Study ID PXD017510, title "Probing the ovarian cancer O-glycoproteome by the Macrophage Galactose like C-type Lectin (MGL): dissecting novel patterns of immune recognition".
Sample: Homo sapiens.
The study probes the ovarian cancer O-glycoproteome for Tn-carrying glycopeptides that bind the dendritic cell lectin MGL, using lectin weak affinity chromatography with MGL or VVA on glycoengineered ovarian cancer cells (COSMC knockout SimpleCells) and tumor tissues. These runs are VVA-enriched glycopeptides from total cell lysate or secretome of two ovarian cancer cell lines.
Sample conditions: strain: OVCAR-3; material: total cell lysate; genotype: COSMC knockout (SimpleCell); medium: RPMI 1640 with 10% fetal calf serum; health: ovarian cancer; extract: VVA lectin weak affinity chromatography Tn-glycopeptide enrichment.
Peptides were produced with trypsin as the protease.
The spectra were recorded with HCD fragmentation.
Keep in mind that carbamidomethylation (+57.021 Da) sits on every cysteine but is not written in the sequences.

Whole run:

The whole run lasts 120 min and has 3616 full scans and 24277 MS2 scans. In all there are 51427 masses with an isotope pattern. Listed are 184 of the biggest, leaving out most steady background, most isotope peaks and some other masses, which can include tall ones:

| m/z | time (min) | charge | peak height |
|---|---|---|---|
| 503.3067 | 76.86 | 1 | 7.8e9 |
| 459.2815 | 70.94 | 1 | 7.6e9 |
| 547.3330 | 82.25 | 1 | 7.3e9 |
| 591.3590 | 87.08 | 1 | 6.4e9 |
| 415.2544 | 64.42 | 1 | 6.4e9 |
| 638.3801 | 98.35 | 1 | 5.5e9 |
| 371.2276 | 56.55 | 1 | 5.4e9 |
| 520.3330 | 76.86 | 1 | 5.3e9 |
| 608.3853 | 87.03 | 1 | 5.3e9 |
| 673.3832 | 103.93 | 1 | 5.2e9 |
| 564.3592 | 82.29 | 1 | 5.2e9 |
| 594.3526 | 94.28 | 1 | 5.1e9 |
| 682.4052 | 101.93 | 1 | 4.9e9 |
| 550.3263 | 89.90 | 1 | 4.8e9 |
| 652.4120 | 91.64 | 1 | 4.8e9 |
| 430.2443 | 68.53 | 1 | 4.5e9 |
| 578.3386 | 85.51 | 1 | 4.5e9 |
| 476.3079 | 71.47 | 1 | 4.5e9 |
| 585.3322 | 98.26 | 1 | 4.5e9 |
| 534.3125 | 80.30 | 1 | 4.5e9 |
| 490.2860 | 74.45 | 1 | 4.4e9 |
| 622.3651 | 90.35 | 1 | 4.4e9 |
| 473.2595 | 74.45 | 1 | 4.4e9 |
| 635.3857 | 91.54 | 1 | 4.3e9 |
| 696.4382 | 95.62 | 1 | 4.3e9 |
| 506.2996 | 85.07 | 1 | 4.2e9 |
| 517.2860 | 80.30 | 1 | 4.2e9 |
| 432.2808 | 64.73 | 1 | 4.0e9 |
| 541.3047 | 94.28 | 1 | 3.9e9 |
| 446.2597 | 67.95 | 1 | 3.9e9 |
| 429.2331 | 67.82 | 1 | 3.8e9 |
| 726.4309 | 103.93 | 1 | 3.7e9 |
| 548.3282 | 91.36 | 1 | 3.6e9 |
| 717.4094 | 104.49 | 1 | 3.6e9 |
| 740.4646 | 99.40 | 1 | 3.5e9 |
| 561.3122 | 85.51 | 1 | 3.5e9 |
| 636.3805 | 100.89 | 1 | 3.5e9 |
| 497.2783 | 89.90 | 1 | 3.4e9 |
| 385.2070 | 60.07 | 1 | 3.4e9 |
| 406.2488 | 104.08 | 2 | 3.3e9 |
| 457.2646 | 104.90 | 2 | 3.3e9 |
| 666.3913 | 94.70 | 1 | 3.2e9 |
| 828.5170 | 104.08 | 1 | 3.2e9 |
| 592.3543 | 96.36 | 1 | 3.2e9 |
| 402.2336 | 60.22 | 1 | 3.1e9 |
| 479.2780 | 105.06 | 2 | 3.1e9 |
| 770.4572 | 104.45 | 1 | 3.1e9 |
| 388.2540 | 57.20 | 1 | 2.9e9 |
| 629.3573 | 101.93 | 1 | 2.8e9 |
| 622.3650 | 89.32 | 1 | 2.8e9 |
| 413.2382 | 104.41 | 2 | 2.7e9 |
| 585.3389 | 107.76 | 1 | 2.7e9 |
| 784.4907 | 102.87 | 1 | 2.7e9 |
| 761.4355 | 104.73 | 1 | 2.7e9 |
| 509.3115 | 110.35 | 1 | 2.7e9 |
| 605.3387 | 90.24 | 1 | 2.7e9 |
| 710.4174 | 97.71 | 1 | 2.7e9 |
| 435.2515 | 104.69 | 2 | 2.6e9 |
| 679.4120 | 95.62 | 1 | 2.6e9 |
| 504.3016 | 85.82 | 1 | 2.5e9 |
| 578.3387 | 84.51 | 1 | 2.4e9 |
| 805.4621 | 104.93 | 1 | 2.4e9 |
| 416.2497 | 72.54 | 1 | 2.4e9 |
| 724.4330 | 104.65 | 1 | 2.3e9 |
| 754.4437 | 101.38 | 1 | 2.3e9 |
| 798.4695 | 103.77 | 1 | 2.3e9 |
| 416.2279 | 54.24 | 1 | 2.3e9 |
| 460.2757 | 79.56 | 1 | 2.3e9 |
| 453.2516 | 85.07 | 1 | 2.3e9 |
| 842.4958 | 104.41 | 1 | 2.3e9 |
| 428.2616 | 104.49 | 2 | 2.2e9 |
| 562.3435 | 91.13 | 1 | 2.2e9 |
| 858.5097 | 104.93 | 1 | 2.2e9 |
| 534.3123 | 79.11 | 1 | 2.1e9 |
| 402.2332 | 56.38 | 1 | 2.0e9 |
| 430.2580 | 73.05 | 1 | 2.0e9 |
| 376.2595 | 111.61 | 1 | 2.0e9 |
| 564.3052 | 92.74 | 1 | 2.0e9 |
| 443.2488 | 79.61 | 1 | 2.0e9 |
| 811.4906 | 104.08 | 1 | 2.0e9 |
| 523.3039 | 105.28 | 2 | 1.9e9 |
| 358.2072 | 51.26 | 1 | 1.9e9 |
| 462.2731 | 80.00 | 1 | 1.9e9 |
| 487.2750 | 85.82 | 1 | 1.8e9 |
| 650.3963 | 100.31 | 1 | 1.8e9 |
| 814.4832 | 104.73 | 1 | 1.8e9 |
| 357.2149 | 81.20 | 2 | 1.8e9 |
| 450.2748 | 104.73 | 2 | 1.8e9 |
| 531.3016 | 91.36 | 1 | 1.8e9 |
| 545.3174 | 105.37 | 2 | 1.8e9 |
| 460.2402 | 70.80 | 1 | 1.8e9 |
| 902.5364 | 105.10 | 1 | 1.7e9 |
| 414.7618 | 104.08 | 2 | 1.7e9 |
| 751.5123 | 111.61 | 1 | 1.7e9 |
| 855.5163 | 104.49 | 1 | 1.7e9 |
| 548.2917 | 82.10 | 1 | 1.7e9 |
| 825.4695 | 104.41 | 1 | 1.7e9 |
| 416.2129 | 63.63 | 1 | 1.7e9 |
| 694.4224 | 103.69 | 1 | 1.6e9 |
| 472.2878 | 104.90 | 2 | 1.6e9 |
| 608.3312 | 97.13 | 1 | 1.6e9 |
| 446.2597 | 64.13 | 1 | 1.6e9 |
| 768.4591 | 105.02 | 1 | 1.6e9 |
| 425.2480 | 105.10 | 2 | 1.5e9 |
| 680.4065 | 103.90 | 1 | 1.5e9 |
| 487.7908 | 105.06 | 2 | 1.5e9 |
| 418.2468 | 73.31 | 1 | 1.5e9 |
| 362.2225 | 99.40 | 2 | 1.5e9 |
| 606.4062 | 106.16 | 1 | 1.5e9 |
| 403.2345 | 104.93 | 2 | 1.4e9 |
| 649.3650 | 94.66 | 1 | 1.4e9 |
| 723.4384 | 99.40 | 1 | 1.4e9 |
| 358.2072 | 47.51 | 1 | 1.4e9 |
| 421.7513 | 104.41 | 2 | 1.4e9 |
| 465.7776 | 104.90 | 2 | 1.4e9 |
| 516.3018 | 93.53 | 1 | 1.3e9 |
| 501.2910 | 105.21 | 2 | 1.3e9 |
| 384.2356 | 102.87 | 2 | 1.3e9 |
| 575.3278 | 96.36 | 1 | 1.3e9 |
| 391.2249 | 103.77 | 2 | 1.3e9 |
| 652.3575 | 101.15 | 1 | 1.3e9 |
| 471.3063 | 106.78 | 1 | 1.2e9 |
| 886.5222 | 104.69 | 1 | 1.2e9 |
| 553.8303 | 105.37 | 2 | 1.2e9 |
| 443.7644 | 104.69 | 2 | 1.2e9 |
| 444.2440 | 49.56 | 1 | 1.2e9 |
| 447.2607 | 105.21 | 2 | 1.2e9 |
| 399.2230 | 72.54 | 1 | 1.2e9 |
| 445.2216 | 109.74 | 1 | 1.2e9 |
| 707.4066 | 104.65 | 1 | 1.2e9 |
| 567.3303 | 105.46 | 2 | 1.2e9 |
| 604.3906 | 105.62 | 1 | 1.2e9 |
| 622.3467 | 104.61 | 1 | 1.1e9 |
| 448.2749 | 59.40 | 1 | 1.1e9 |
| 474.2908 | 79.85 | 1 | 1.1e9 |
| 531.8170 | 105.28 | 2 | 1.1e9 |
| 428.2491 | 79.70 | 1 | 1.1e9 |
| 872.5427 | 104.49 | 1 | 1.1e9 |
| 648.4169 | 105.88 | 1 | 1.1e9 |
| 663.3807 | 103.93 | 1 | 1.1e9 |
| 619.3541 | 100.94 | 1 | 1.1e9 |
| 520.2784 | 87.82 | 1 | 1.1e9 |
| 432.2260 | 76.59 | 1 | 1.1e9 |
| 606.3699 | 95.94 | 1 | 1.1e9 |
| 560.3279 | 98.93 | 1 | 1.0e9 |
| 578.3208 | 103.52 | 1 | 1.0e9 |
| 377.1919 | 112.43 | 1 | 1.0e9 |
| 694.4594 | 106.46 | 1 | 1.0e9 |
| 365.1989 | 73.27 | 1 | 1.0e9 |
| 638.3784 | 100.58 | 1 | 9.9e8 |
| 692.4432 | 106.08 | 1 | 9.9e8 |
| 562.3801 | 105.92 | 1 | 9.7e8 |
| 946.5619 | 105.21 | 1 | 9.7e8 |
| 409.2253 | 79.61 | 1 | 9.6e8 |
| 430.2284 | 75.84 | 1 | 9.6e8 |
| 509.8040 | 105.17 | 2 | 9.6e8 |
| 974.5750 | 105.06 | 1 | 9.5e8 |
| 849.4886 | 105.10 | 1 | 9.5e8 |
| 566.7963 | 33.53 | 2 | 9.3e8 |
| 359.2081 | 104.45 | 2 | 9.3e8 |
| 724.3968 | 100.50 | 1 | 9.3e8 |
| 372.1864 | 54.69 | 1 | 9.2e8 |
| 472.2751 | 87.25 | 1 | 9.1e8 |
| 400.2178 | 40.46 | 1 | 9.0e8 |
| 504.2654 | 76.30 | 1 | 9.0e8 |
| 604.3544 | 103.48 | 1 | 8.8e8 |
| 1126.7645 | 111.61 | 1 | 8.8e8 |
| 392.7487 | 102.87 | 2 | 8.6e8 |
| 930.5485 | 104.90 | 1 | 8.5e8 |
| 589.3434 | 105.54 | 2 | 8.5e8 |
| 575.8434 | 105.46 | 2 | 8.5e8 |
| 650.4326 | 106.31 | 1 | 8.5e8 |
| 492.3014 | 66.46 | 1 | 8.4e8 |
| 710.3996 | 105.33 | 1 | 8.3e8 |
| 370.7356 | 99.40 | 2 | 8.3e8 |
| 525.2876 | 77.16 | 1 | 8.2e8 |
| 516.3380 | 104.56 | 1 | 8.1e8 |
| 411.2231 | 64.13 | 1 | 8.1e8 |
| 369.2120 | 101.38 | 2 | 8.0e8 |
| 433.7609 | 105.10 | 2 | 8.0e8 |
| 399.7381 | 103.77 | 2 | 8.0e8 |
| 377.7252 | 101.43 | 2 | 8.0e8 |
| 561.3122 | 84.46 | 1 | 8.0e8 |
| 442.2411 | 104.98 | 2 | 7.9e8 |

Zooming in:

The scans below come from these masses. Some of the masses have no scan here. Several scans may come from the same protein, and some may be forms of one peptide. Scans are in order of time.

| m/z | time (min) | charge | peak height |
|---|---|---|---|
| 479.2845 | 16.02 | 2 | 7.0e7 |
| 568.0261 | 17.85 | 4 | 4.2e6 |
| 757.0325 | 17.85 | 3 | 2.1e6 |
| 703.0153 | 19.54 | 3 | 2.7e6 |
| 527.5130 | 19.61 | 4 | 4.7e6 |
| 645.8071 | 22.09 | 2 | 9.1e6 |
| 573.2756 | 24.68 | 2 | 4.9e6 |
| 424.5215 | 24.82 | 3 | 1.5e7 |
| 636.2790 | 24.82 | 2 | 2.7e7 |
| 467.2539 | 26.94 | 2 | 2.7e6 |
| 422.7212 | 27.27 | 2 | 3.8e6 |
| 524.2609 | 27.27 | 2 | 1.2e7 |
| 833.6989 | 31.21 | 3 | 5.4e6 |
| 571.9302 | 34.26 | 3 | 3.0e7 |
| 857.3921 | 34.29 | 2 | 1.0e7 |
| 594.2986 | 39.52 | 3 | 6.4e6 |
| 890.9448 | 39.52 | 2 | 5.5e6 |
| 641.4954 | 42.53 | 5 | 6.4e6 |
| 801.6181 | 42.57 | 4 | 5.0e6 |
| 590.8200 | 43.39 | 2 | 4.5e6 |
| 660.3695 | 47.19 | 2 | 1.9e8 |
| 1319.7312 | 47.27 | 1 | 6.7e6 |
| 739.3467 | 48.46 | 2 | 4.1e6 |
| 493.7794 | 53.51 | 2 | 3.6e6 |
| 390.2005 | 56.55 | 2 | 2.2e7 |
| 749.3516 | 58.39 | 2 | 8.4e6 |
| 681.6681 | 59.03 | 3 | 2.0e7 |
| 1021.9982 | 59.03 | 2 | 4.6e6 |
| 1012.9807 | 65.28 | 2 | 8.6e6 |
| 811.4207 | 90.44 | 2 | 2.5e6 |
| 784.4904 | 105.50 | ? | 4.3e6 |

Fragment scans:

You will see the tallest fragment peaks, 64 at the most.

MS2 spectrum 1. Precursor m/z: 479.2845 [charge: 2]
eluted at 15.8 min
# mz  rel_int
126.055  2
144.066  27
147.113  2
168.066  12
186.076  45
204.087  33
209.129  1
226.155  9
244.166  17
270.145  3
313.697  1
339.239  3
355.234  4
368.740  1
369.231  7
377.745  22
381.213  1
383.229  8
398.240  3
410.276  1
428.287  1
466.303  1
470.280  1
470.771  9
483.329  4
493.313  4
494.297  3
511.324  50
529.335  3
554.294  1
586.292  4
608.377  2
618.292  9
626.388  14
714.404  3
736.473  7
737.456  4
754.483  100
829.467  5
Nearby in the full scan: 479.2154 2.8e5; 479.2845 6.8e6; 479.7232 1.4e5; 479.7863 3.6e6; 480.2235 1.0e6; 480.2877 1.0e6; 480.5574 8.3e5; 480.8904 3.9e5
Peptide candidates: unassigned

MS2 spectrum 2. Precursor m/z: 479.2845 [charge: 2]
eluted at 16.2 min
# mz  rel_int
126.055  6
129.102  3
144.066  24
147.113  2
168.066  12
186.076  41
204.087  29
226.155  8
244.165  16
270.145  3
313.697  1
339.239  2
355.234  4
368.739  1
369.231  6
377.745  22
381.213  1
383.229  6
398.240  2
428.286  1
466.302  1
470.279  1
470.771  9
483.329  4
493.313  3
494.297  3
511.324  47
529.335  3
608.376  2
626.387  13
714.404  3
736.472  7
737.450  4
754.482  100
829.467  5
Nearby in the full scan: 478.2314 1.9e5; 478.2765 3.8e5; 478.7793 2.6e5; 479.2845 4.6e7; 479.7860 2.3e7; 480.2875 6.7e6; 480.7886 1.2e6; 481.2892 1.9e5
Peptide candidates: no peptide assigned

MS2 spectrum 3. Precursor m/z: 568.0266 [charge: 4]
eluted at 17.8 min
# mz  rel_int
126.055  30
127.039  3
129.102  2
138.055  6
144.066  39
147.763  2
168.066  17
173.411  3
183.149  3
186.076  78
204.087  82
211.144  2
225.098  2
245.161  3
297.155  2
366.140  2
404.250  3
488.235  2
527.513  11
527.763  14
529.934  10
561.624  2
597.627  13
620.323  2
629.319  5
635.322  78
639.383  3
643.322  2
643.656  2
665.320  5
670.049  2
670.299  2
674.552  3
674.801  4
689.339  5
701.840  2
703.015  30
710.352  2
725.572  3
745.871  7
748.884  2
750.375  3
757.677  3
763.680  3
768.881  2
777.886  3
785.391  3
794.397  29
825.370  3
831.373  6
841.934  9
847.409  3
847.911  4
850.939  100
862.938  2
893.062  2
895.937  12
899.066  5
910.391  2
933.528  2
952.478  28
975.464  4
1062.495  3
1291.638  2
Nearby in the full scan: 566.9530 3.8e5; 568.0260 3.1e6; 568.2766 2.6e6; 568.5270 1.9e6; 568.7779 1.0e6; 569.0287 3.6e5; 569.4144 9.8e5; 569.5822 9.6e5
Peptide candidates:
1. IPAQTKSPEETDKEK and O-linked sugar of composition HexNAc2Hex1 (+568.212 Da), position not fixed by the fragments: 90%
Marked peaks: 129.102 y1-H2O+, 138.055 HexNAc fragment, 144.066 HexNAc fragment, 168.066 HexNAc-2H2O, 183.149 a2+, 186.076 HexNAc-H2O, 204.087 HexNAc, 211.144 b2+, 297.155 int. PAQ, 366.140 HexHexNAc, 404.250 y3+, 488.235 y8++, 529.934 y14+++, 620.323 y5+, 635.322 Y1+++, 639.383 b6+, 701.840 y12-NH3++, 710.352 y12++, 745.871 y13++, 768.881 b14-H2O++, 777.886 b14++, 785.391 y14-H2O++, 794.397 y14++, 850.939 Y0++, 952.478 Y1++, 975.464 y8+, 1062.495 y9+, 1291.638 y11+

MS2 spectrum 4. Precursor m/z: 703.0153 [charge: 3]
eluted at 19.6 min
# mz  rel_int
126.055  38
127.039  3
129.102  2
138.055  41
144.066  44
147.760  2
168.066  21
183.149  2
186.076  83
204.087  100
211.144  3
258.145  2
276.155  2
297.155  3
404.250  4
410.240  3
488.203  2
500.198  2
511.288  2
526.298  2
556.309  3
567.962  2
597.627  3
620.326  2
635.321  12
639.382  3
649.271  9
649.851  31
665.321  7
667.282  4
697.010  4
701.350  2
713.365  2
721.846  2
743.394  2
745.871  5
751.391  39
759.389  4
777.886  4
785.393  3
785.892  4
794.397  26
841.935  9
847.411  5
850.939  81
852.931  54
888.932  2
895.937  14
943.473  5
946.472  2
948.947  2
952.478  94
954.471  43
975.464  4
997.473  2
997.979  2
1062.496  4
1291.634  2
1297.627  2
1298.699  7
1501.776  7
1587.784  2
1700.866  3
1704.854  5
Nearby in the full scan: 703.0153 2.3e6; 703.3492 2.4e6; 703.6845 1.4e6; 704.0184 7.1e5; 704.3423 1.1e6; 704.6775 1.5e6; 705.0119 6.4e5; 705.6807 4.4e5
Peptide candidates:
1. IPAQTKSPEETDKEK + O-linked sugar of composition HexNAc2 (+406.159 Da) (site open): 90%
Marked peaks: 129.102 y1-H2O+, 138.055 HexNAc fragment, 144.066 HexNAc fragment, 168.066 HexNAc-2H2O, 183.149 a2+, 186.076 HexNAc-H2O, 204.087 HexNAc, 211.144 b2+, 258.145 y2-H2O+, 276.155 y2+, 297.155 int. PAQ, 404.250 y3+, 410.240 b4+, 511.288 b5+, 526.298 int. PAQTK, 620.326 y5+, 635.321 Y1+++, 639.382 b6+, 701.350 y12-H2O++, 713.365 b13++, 745.871 y13++, 777.886 b14++, 785.393 y14-H2O++, 785.892 y14-H2O++ isotope, 794.397 y14++, 850.939 Y0++, 952.478 Y1++, 975.464 y8+, 1062.496 y9+, 1291.634 y11+, 1297.627 b12+, 1587.784 y14+, 1700.866 Y0+

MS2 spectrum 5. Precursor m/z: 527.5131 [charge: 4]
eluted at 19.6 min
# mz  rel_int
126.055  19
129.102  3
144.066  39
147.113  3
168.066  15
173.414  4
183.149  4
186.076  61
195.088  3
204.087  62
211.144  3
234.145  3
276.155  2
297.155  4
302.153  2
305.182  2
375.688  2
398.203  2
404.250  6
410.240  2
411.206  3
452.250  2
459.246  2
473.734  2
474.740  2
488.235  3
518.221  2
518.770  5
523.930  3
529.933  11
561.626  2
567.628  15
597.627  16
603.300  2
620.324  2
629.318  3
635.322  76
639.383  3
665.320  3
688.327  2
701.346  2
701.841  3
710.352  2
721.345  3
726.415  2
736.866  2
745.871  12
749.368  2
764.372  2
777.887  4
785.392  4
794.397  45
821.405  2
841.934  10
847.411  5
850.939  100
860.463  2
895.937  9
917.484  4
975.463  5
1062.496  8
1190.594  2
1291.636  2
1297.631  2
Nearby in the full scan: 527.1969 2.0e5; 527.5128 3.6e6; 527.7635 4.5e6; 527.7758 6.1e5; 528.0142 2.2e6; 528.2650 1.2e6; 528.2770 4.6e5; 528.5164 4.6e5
Peptide candidates: none found

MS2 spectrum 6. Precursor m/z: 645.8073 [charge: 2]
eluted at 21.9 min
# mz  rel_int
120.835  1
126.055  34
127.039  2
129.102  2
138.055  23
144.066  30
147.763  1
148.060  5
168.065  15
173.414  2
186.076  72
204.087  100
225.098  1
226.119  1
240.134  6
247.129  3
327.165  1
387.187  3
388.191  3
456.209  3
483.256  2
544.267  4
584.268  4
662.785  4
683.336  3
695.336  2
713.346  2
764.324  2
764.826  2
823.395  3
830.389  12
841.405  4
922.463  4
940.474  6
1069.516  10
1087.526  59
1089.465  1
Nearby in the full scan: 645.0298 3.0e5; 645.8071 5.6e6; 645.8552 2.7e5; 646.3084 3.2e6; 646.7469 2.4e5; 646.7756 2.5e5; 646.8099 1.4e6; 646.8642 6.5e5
Peptide candidates:
1. EKPQT[Glycan:O-HexNAc1]EQVE: 90%
Marked peaks: 138.055 HexNAc fragment, 144.066 HexNAc fragment, 148.060 y1+, 168.065 HexNAc-2H2O, 186.076 HexNAc-H2O, 204.087 HexNAc, 226.119 int. PQ, 240.134 b2-H2O+, 247.129 y2+, 327.165 int. PQT, 456.209 int. PQTE, 483.256 b4+, 544.267 Y0++, 584.268 int. PQTEQ, 683.336 int. PQTEQV, 695.336 b6-H2O+, 713.346 b6+, 823.395 b7-H2O+, 830.389 y7+, 841.405 b7+, 922.463 b8-H2O+, 940.474 b8+, 1087.526 Y0+

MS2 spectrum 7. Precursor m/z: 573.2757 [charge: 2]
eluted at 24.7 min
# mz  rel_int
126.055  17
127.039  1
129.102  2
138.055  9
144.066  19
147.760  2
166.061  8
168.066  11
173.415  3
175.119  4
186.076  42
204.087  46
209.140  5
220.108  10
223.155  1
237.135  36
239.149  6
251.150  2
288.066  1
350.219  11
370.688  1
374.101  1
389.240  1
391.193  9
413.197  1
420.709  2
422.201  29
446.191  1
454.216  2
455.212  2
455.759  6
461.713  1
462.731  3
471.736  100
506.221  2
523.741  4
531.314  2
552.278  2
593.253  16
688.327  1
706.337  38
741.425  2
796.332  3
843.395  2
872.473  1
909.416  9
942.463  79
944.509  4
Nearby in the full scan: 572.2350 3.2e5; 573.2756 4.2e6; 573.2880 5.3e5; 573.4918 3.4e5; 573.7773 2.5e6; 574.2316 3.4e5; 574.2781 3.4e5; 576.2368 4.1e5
Peptide candidates:
1. VHLSDSER + O-linked sugar of composition HexNAc1 (+203.079 Da) (site open): 90%
Marked peaks: 138.055 HexNAc fragment, 144.066 HexNAc fragment, 168.066 HexNAc-2H2O, 175.119 y1+, 186.076 HexNAc-H2O, 204.087 HexNAc, 209.140 a2+, 223.155 int. HL-CO, 237.135 b2+, 251.150 int. HL, 350.219 b3+, 391.193 y3+, 413.197 y7-H2O++, 422.201 y7++, 471.736 Y0++, 506.221 y4+, 552.278 b5+, 593.253 y5+, 688.327 y6-H2O+, 706.337 y6+, 843.395 y7+, 942.463 Y0+

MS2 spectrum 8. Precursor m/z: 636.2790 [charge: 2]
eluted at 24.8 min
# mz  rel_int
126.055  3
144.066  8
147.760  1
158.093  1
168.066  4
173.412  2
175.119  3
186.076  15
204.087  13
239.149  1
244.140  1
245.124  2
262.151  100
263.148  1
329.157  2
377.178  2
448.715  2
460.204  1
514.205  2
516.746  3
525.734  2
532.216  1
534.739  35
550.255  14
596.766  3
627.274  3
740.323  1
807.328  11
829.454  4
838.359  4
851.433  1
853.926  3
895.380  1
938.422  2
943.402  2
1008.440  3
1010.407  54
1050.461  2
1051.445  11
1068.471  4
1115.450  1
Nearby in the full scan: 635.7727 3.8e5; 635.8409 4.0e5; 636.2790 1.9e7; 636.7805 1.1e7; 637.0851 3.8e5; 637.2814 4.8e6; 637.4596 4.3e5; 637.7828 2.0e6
Peptide candidates:
1. GDRFS[HexNAc]EDSR: 85%
Marked peaks: 158.093 y1-NH3+, 175.119 y1+, 244.140 y2-H2O+, 245.124 y2-NH3+, 262.151 y2+, 329.157 b3+, 377.178 y3+, 550.255 y7++, 627.274 precursor-H2O++, 895.380 b6+, 943.402 y6+, 1010.407 b7+

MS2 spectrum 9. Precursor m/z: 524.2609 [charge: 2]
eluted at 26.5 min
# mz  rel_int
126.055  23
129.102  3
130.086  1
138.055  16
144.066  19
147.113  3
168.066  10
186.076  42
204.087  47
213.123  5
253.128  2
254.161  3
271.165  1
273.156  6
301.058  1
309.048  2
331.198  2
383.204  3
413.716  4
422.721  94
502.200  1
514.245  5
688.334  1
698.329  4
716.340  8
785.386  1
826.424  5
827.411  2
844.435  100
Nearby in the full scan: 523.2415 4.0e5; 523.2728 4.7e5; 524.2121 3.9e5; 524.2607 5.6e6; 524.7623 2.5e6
Peptide candidates:
1. RPEMPS[Glycan:O-HexNAc1]K: 90%
Marked peaks: 129.102 y1-H2O+, 130.086 y1-NH3+, 138.055 HexNAc fragment, 144.066 HexNAc fragment, 147.113 y1+, 168.066 HexNAc-2H2O, 186.076 HexNAc-H2O, 204.087 HexNAc, 254.161 b2+, 331.198 y3+, 383.204 b3+, 422.721 Y0++, 514.245 b4+, 688.334 y6+, 698.329 b6+, 844.435 Y0+

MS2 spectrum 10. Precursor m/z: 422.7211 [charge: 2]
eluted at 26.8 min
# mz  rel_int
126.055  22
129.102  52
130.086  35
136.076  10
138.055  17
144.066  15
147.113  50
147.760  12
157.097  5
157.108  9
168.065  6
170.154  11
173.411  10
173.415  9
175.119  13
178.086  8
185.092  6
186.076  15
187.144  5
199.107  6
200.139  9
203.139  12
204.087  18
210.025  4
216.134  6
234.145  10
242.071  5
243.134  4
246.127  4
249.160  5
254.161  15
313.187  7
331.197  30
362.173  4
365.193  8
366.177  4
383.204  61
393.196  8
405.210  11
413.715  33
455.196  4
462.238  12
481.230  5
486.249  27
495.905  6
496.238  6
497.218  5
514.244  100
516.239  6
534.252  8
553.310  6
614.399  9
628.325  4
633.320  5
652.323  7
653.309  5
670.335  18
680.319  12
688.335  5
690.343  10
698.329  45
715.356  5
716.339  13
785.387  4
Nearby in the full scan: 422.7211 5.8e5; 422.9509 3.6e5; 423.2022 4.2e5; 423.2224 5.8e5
Peptide candidates:
1. RPEMPSK: 99%
Marked peaks: 129.102 y1-H2O+, 130.086 y1-NH3+, 147.113 y1+, 157.097 int. PS-CO, 185.092 int. PS, 216.134 y2-H2O+, 234.145 y2+, 254.161 b2+, 313.187 y3-H2O+, 331.197 y3+, 365.193 b3-H2O+, 366.177 b3-NH3+, 383.204 b3+, 413.715 precursor-H2O++, 455.196 int. PEMP, 462.238 y4+, 486.249 a4+, 496.238 b4-H2O+, 497.218 b4-NH3+, 514.244 b4+, 670.335 a6+, 680.319 b6-H2O+, 688.335 y6+, 698.329 b6+

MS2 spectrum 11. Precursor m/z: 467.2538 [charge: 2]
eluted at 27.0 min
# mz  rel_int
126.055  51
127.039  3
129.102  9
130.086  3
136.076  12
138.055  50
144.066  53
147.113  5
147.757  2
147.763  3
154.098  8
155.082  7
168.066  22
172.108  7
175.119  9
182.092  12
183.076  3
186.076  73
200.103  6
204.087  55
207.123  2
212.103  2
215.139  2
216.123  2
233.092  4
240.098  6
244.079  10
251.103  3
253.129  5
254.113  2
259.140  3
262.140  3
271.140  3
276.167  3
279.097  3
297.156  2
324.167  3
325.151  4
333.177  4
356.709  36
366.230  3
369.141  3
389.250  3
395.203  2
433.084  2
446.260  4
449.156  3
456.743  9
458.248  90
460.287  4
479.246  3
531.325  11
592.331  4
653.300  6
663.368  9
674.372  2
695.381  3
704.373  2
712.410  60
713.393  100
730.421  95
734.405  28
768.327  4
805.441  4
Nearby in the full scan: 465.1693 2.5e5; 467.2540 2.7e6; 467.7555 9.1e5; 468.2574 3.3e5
Peptide candidates:
1. QAAALT[Glycan:O-HexNAc1]R: 90%
Marked peaks: 138.055 HexNAc fragment, 144.066 HexNAc fragment, 168.066 HexNAc-2H2O, 172.108 a2+, 175.119 y1+, 182.092 b2-H2O+, 183.076 b2-NH3+, 186.076 HexNAc-H2O, 200.103 b2+, 204.087 HexNAc, 215.139 int. LT, 253.129 b3-H2O+, 254.113 b3-NH3+, 259.140 y2-NH3+, 271.140 b3+, 276.167 y2+, 324.167 b4-H2O+, 325.151 b4-NH3+, 389.250 y3+, 460.287 y4+, 531.325 y5+, 730.421 Y0+

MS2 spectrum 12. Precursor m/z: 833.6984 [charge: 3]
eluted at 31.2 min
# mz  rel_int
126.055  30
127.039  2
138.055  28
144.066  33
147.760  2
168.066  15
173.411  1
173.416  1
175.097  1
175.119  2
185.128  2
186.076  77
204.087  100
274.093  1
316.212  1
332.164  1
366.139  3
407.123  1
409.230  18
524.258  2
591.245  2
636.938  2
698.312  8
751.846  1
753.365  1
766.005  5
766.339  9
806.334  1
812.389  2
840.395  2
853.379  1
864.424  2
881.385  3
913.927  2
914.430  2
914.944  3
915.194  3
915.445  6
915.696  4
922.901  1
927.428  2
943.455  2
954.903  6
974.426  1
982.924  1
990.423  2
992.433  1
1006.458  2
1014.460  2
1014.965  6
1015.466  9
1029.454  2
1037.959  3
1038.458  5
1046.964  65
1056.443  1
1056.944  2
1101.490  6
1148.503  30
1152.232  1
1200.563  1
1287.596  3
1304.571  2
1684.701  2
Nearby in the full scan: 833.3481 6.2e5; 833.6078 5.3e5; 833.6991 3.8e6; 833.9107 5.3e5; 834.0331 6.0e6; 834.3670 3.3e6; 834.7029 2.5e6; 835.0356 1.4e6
Peptide candidates:
1. LAM[Oxidation]GS[HexNAc]DS[HexNAc]QSVSSSSTQDPHR: 55%
2. LAM[Oxidation]GSDS[HexNAc]QS[HexNAc]VSSSSTQDPHR: 5%
3. LAM[Oxidation]GS[HexNAc]DSQS[HexNAc]VSSSSTQDPHR: 5%
These differ only in where the modification sits.
Marked peaks (first sequence): 175.119 y1+, 185.128 b2+, 332.164 b3+, 409.230 y3+, 524.258 y4+, 753.365 y6+, 840.395 y7+, 853.379 y14++, 927.428 y8+, 1014.460 y9+, 1101.490 y10+, 1200.563 y11+, 1287.596 y12+

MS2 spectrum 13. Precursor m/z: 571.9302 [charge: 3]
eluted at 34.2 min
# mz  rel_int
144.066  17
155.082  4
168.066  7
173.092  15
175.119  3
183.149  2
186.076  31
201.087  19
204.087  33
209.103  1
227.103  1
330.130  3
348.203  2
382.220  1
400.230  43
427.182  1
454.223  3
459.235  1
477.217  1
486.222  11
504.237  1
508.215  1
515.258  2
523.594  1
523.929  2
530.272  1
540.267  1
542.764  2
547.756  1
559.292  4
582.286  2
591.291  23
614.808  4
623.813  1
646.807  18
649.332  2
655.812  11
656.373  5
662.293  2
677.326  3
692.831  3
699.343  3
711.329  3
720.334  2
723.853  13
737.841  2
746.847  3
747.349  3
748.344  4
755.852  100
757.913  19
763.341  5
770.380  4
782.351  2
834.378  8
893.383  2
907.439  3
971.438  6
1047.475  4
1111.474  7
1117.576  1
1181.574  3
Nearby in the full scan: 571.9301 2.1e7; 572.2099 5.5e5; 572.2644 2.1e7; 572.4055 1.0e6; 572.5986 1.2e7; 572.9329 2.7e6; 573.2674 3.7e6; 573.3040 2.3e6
Peptide candidates: not identified

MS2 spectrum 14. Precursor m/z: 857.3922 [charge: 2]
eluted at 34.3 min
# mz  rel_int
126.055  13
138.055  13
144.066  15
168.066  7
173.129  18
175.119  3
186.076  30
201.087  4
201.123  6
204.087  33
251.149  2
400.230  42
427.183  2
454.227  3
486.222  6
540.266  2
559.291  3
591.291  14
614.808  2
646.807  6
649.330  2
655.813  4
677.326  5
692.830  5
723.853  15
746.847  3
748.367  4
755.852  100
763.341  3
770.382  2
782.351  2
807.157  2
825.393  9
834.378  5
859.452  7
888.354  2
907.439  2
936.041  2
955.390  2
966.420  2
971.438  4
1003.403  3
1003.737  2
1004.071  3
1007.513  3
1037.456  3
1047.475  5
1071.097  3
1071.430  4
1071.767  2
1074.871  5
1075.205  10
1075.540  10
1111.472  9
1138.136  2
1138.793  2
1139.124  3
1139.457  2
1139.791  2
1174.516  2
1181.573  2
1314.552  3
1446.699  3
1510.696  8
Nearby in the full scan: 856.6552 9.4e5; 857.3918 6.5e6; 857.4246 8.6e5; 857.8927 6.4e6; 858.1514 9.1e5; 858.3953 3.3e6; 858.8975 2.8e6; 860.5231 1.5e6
Peptide candidates:
1. AEEPIHAT[Glycan:O-HexNAc1]M[Oxidation]DPQR: 90%
Marked peaks: 138.055 HexNAc fragment, 144.066 HexNAc fragment, 168.066 HexNAc-2H2O, 175.119 y1+, 186.076 HexNAc-H2O, 201.087 b2+, 204.087 HexNAc, 251.149 int. IH, 400.230 y3+, 427.183 b4+, 486.222 y8++, 540.266 b5+, 559.291 y10-CH4SO++, 591.291 y10++, 646.807 y11-H2O++, 649.330 a6+, 655.813 y11++, 677.326 b6+, 748.367 b7+, 755.852 Y0++, 763.341 y6+, 770.382 y7-CH4SO+, 825.393 precursor-CH4SO++, 834.378 y7+, 907.439 y8-CH4SO+, 971.438 y8+, 1047.475 b10-CH4SO+, 1111.472 b10+, 1181.573 y10+, 1510.696 Y0+

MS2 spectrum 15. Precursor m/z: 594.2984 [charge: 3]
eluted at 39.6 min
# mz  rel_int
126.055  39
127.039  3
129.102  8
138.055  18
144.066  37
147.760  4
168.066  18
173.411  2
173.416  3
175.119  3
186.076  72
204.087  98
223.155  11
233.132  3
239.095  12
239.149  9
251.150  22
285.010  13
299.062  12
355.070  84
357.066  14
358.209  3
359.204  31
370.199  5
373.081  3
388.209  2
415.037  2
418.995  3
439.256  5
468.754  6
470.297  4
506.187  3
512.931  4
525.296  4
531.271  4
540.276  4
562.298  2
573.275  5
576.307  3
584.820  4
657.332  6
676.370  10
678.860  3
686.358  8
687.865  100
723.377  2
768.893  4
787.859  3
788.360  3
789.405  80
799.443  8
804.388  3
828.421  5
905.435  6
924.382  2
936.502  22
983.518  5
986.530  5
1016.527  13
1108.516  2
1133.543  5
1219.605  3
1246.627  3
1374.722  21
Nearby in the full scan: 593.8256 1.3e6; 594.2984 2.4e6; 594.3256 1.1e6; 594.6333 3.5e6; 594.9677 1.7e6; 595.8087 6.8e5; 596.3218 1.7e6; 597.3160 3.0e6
Peptide candidates:
1. KLEVTQTTDPSR + O-linked sugar of composition HexNAc2 (+406.159 Da) (site open): 90%
Marked peaks: 138.055 HexNAc fragment, 144.066 HexNAc fragment, 168.066 HexNAc-2H2O, 175.119 y1+, 186.076 HexNAc-H2O, 204.087 HexNAc, 359.204 y3+, 470.297 b4+, 687.865 Y0++, 789.405 Y1++, 804.388 y7+, 905.435 y8+, 1016.527 b9+, 1133.543 y10+, 1246.627 y11+, 1374.722 Y0+

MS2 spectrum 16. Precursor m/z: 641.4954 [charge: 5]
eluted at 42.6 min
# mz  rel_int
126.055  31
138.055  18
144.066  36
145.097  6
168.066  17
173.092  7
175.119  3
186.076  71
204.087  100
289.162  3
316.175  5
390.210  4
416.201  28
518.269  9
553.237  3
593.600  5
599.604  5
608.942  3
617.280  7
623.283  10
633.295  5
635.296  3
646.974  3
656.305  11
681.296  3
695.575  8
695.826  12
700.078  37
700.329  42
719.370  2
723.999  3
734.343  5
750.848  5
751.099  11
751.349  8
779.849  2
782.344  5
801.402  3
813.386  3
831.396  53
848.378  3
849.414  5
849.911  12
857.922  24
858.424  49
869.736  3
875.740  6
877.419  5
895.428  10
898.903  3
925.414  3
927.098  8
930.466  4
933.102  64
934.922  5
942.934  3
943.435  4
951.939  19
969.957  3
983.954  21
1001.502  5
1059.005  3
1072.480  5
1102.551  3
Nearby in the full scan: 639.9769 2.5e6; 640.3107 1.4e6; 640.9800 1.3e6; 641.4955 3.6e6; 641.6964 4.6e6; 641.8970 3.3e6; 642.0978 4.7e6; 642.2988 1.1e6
Peptide candidates:
1. TAEGGHQTIPGHEQDHTAVPTDQTGGR plus O-linked sugar of composition HexNAc2 (+406.159 Da), site not determined: 90%
Marked peaks: 138.055 HexNAc fragment, 144.066 HexNAc fragment, 145.097 a2+, 168.066 HexNAc-2H2O, 173.092 b2+, 175.119 y1+, 186.076 HexNAc-H2O, 204.087 HexNAc, 289.162 y3+, 390.210 y4+, 416.201 y8++, 518.269 y5+, 553.237 b6+, 599.604 b17+++, 623.283 b18+++, 633.295 y6+, 656.305 b19+++, 681.296 b7+, 700.078 Y0++++, 700.329 Y0++++ isotope, 734.343 y7+, 750.848 Y1++++, 751.099 Y1++++ isotope, 751.349 Y1++++ 2nd isotope, 779.849 b15++, 782.344 b8+, 813.386 y8-H2O+, 831.396 y8+, 848.378 b16++, 875.740 y25+++, 877.419 b9-H2O+, 895.428 b9+, 898.903 b17++, 925.414 b18-H2O++, 930.466 y9+, 933.102 Y0+++, 942.934 y18-H2O++, 943.435 y18-H2O++ isotope, 951.939 y18++, 983.954 b19++, 1001.502 y10+, 1059.005 y20++, 1102.551 y11+

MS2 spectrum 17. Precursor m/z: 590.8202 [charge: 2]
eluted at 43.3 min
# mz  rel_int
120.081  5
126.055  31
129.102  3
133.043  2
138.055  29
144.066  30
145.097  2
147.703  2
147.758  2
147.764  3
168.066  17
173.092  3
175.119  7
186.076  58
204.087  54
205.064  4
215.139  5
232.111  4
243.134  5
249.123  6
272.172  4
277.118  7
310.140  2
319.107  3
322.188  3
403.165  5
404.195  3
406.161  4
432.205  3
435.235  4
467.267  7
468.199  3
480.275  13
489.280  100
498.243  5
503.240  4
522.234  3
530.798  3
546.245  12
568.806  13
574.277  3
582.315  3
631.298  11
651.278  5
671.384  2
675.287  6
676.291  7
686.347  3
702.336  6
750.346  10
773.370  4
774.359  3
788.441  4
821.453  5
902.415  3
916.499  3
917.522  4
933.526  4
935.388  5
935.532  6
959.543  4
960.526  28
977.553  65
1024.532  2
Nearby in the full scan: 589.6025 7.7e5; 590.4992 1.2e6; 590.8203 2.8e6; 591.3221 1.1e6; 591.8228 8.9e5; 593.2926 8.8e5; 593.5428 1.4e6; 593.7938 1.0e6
Peptide candidates: no confident match

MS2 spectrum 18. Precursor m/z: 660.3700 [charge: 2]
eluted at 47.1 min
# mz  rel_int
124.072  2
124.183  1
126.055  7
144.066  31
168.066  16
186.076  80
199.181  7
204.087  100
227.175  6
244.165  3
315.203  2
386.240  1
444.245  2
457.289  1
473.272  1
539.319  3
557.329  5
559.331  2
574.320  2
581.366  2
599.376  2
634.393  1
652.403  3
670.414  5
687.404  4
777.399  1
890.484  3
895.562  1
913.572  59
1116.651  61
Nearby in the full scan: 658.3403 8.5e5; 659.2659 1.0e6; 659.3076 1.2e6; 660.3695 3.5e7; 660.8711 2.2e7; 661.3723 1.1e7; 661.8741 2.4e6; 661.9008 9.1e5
Peptide candidates: unknown

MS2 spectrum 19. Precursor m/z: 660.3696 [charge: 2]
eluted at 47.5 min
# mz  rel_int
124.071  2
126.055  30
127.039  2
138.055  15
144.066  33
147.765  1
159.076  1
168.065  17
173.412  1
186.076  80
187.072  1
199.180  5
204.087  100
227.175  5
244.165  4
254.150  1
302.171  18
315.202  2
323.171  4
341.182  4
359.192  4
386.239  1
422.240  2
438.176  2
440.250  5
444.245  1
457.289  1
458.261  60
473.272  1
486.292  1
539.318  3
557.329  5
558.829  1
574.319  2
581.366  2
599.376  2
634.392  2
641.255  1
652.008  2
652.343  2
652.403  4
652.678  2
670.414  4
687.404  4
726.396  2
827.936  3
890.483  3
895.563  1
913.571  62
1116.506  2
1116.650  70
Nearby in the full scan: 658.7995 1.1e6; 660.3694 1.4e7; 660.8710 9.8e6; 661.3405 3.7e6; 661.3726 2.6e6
Peptide candidates:
1. ILLTSAAPK with O-linked sugar of composition HexNAc2 (+406.159 Da) (unlocalised): 90%
Marked peaks: 138.055 HexNAc fragment, 144.066 HexNAc fragment, 159.076 int. SA, 168.065 HexNAc-2H2O, 186.076 HexNAc-H2O, 199.180 a2+, 204.087 HexNAc, 227.175 b2+, 244.165 y2+, 302.171 int. LTS, 315.202 y3+, 386.239 y4+, 457.289 Y0++, 473.272 y5+, 558.829 Y1++, 574.319 y6+, 581.366 b6-H2O+, 599.376 b6+, 652.403 b7-H2O+, 670.414 b7+, 687.404 y7+, 913.571 Y0+, 1116.650 Y1+

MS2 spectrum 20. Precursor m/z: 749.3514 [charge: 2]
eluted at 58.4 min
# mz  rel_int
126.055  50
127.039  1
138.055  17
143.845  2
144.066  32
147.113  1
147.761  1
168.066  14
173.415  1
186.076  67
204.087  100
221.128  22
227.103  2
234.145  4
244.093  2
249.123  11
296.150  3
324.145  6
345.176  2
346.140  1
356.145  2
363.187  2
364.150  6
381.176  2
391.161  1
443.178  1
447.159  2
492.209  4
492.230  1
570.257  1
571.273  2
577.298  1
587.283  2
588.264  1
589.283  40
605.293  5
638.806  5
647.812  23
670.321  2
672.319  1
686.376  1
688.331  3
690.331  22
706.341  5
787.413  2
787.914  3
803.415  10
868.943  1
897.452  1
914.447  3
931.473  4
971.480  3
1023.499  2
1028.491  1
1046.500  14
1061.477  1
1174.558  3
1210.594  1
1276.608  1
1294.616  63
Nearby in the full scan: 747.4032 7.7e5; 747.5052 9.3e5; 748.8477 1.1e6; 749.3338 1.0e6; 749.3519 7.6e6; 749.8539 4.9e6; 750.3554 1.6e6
Peptide candidates:
1. TFDQLTPEESK and O-linked sugar of composition HexNAc1 (+203.079 Da), position not fixed by the fragments: 90%
Marked peaks: 138.055 HexNAc fragment, 144.066 HexNAc fragment, 147.113 y1+, 168.066 HexNAc-2H2O, 186.076 HexNAc-H2O, 204.087 HexNAc, 221.128 a2+, 227.103 int. PE, 234.145 y2+, 244.093 int. DQ, 249.123 b2+, 345.176 y3-H2O+, 346.140 b3-H2O+, 356.145 int. PEE, 363.187 y3+, 364.150 b3+, 391.161 int. FDQ, 443.178 int. PEES, 492.209 b4+, 492.230 y4+, 571.273 y5-H2O+, 577.298 a5+, 587.283 b5-H2O+, 588.264 b5-NH3+, 589.283 y5+, 605.293 b5+, 647.812 Y0++, 672.319 y6-H2O+, 688.331 b6-H2O+, 690.331 y6+, 706.341 b6+, 803.415 y7+, 914.447 y8-NH3+, 931.473 y8+, 1028.491 y9-H2O+, 1046.500 y9+, 1061.477 b9+, 1294.616 Y0+

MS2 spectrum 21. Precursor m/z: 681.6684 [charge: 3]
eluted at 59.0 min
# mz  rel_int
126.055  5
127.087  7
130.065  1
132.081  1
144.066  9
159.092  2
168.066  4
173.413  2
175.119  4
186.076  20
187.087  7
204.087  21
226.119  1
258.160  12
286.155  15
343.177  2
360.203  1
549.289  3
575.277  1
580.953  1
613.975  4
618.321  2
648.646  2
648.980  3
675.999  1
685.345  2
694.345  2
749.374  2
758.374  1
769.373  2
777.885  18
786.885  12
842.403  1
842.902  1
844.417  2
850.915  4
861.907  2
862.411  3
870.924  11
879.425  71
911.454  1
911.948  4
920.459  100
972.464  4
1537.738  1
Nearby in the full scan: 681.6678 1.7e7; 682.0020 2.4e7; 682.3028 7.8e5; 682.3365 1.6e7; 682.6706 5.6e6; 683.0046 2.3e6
Peptide candidates:
1. VWGQGQS[HexNAc]PRPENSLER: 90%
Marked peaks: 159.092 imm W, 175.119 y1+, 258.160 a2+, 286.155 b2+, 343.177 b3+, 549.289 y9++, 618.321 y5+, 648.646 y15+++, 648.980 y15+++ isotope, 675.999 precursor-NH3+++, 685.345 y10-H2O++, 694.345 y10++, 749.374 y11-H2O++, 758.374 y11++, 777.885 y12-H2O++, 786.885 y12++, 842.403 y13-NH3++, 842.902 y13-NH3++ isotope, 844.417 y7+, 850.915 y13++, 861.907 b14-NH3++, 862.411 b14-NH3++ isotope, 879.425 y14++, 972.464 y15++

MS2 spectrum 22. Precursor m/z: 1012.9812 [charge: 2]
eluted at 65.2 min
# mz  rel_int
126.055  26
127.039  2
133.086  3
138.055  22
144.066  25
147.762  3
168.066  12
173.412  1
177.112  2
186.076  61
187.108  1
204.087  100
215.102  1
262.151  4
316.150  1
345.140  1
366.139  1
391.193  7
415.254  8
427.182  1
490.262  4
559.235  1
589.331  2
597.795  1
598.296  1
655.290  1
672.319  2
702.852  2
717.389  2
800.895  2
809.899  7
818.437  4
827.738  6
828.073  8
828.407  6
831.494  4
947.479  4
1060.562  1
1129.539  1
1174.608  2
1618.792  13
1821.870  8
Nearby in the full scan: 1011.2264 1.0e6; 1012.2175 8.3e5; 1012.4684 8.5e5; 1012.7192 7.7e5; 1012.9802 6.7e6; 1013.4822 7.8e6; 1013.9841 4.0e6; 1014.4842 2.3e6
Peptide candidates: unknown

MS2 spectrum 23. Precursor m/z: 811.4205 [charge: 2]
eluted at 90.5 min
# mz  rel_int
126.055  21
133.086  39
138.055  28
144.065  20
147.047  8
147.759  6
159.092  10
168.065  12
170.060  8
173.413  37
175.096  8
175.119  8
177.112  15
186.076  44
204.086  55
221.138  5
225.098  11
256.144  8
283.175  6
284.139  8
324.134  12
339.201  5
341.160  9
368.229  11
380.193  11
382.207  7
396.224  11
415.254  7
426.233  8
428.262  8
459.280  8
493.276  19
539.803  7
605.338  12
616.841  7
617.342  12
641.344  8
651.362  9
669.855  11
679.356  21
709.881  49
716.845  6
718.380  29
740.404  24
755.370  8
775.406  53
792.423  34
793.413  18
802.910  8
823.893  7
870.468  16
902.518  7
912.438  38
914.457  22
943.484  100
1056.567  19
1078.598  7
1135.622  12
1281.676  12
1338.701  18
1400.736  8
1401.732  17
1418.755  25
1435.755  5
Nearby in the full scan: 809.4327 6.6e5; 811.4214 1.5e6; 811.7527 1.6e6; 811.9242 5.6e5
Peptide candidates:
1. WPGPGALPGAS[HexNAc]PGVR: 80%
Marked peaks: 159.092 imm W, 175.119 y1+, 256.144 a2+, 284.139 b2+, 339.201 int. PGAL, 341.160 b3+, 380.193 int. PGPGA, 428.262 y4+, 493.276 int. PGPGAL, 641.344 y12++, 651.362 a7+, 669.855 y13++, 679.356 b7+, 718.380 y5+, 802.910 precursor-NH3++, 943.484 y8+, 1056.567 y9+, 1281.676 y12+, 1338.701 y13+, 1435.755 y14+

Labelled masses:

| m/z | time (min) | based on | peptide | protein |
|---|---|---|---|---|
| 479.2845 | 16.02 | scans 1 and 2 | not assigned | - |
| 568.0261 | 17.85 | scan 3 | IPAQTKSPEETDKEK with O-linked sugar of composition HexNAc2Hex1 (+568.212 Da); the site is not settled | SDC2 |
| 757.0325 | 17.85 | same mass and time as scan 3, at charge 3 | IPAQTKSPEETDKEK with O-linked sugar of composition HexNAc2Hex1 (+568.212 Da) (unlocalised) | SDC2 |
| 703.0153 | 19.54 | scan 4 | IPAQTKSPEETDKEK with O-linked sugar of composition HexNAc2 (+406.159 Da); the site is not settled | SDC2 |
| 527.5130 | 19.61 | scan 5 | not assigned | - |
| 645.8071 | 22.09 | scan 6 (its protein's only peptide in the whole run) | EKPQT[Glycan:O-HexNAc1]EQVE | TPST1 (rests on one peptide) |
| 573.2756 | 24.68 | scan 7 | VHLSDSER plus O-linked sugar of composition HexNAc1 (+203.079 Da), site not determined | SDC2 |
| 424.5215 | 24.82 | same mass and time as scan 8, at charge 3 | GDRFS[HexNAc]EDSR | PTPRG |
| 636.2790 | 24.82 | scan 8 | GDRFS[HexNAc]EDSR | PTPRG |
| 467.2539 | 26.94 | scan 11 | QAAALT[Glycan:O-HexNAc1]R | CX3CL1 |
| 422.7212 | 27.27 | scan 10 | RPEMPSK | PTPRG |
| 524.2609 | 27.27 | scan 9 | RPEMPS[Glycan:O-HexNAc1]K | PTPRG |
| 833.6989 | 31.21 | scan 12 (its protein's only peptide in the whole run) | LAM[Oxidation]GS[HexNAc]DS[HexNAc]QSVSSSSTQDPHR (uncertain) | ST6GAL1, if the peptide is right (rests on one peptide) |
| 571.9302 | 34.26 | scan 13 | not assigned | - |
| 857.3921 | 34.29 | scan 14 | AEEPIHAT[Glycan:O-HexNAc1]M[Oxidation]DPQR | CX3CL1 |
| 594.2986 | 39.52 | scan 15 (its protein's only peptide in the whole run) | KLEVTQTTDPSR and O-linked sugar of composition HexNAc2 (+406.159 Da), position not fixed by the fragments | SEZ6L2 (or a close relative) (rests on one peptide) |
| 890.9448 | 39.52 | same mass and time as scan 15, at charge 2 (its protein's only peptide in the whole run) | KLEVTQTTDPSR + O-linked sugar of composition HexNAc2 (+406.159 Da) (site open) | SEZ6L2 (or a close relative) (rests on one peptide) |
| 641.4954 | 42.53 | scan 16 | TAEGGHQTIPGHEQDHTAVPTDQTGGR + O-linked sugar of composition HexNAc2 (+406.159 Da) (site open) | PTPRG |
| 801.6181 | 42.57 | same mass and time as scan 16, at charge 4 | TAEGGHQTIPGHEQDHTAVPTDQTGGR with O-linked sugar of composition HexNAc2 (+406.159 Da); the site is not settled | PTPRG |
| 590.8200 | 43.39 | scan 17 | not assigned | - |
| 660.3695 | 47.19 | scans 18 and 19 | ILLTSAAPK and O-linked sugar of composition HexNAc2 (+406.159 Da), position not fixed by the fragments | SDC2 |
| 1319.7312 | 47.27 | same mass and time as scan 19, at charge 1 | ILLTSAAPK plus O-linked sugar of composition HexNAc2 (+406.159 Da), site not determined | SDC2 |
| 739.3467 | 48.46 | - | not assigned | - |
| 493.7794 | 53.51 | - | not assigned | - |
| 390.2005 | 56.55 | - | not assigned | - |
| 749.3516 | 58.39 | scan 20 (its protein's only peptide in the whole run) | TFDQLTPEESK + O-linked sugar of composition HexNAc1 (+203.079 Da) (site open) | CALU (rests on one peptide) |
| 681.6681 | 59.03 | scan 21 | VWGQGQS[HexNAc]PRPENSLER | CX3CL1 |
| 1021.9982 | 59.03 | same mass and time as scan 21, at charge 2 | VWGQGQS[HexNAc]PRPENSLER | CX3CL1 |
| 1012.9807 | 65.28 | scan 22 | not assigned | - |
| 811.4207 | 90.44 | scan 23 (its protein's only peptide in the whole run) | WPGPGALPGAS[HexNAc]PGVR (uncertain) | GXYLT2, if the peptide is right (rests on one peptide) |
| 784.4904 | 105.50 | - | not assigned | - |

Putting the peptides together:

- Scans 3, 4, 7 and 19: 3 peptides of Syndecan-2 (SDC2, P34741). These scans cover residues 77-85 and 97-119 of its 201 residues.
- Scans 8, 9, 10 and 16: 3 peptides of Receptor-type tyrosine-protein phosphatase gamma (PTPRG, P23470). These scans cover residues 633-659, 692-698 and 704-712 of its 1445 residues.
- Scans 11, 14 and 21: 3 peptides of Fractalkine (CX3CL1, P78423). These scans cover residues 92-98, 247-262 and 311-323 of its 397 residues.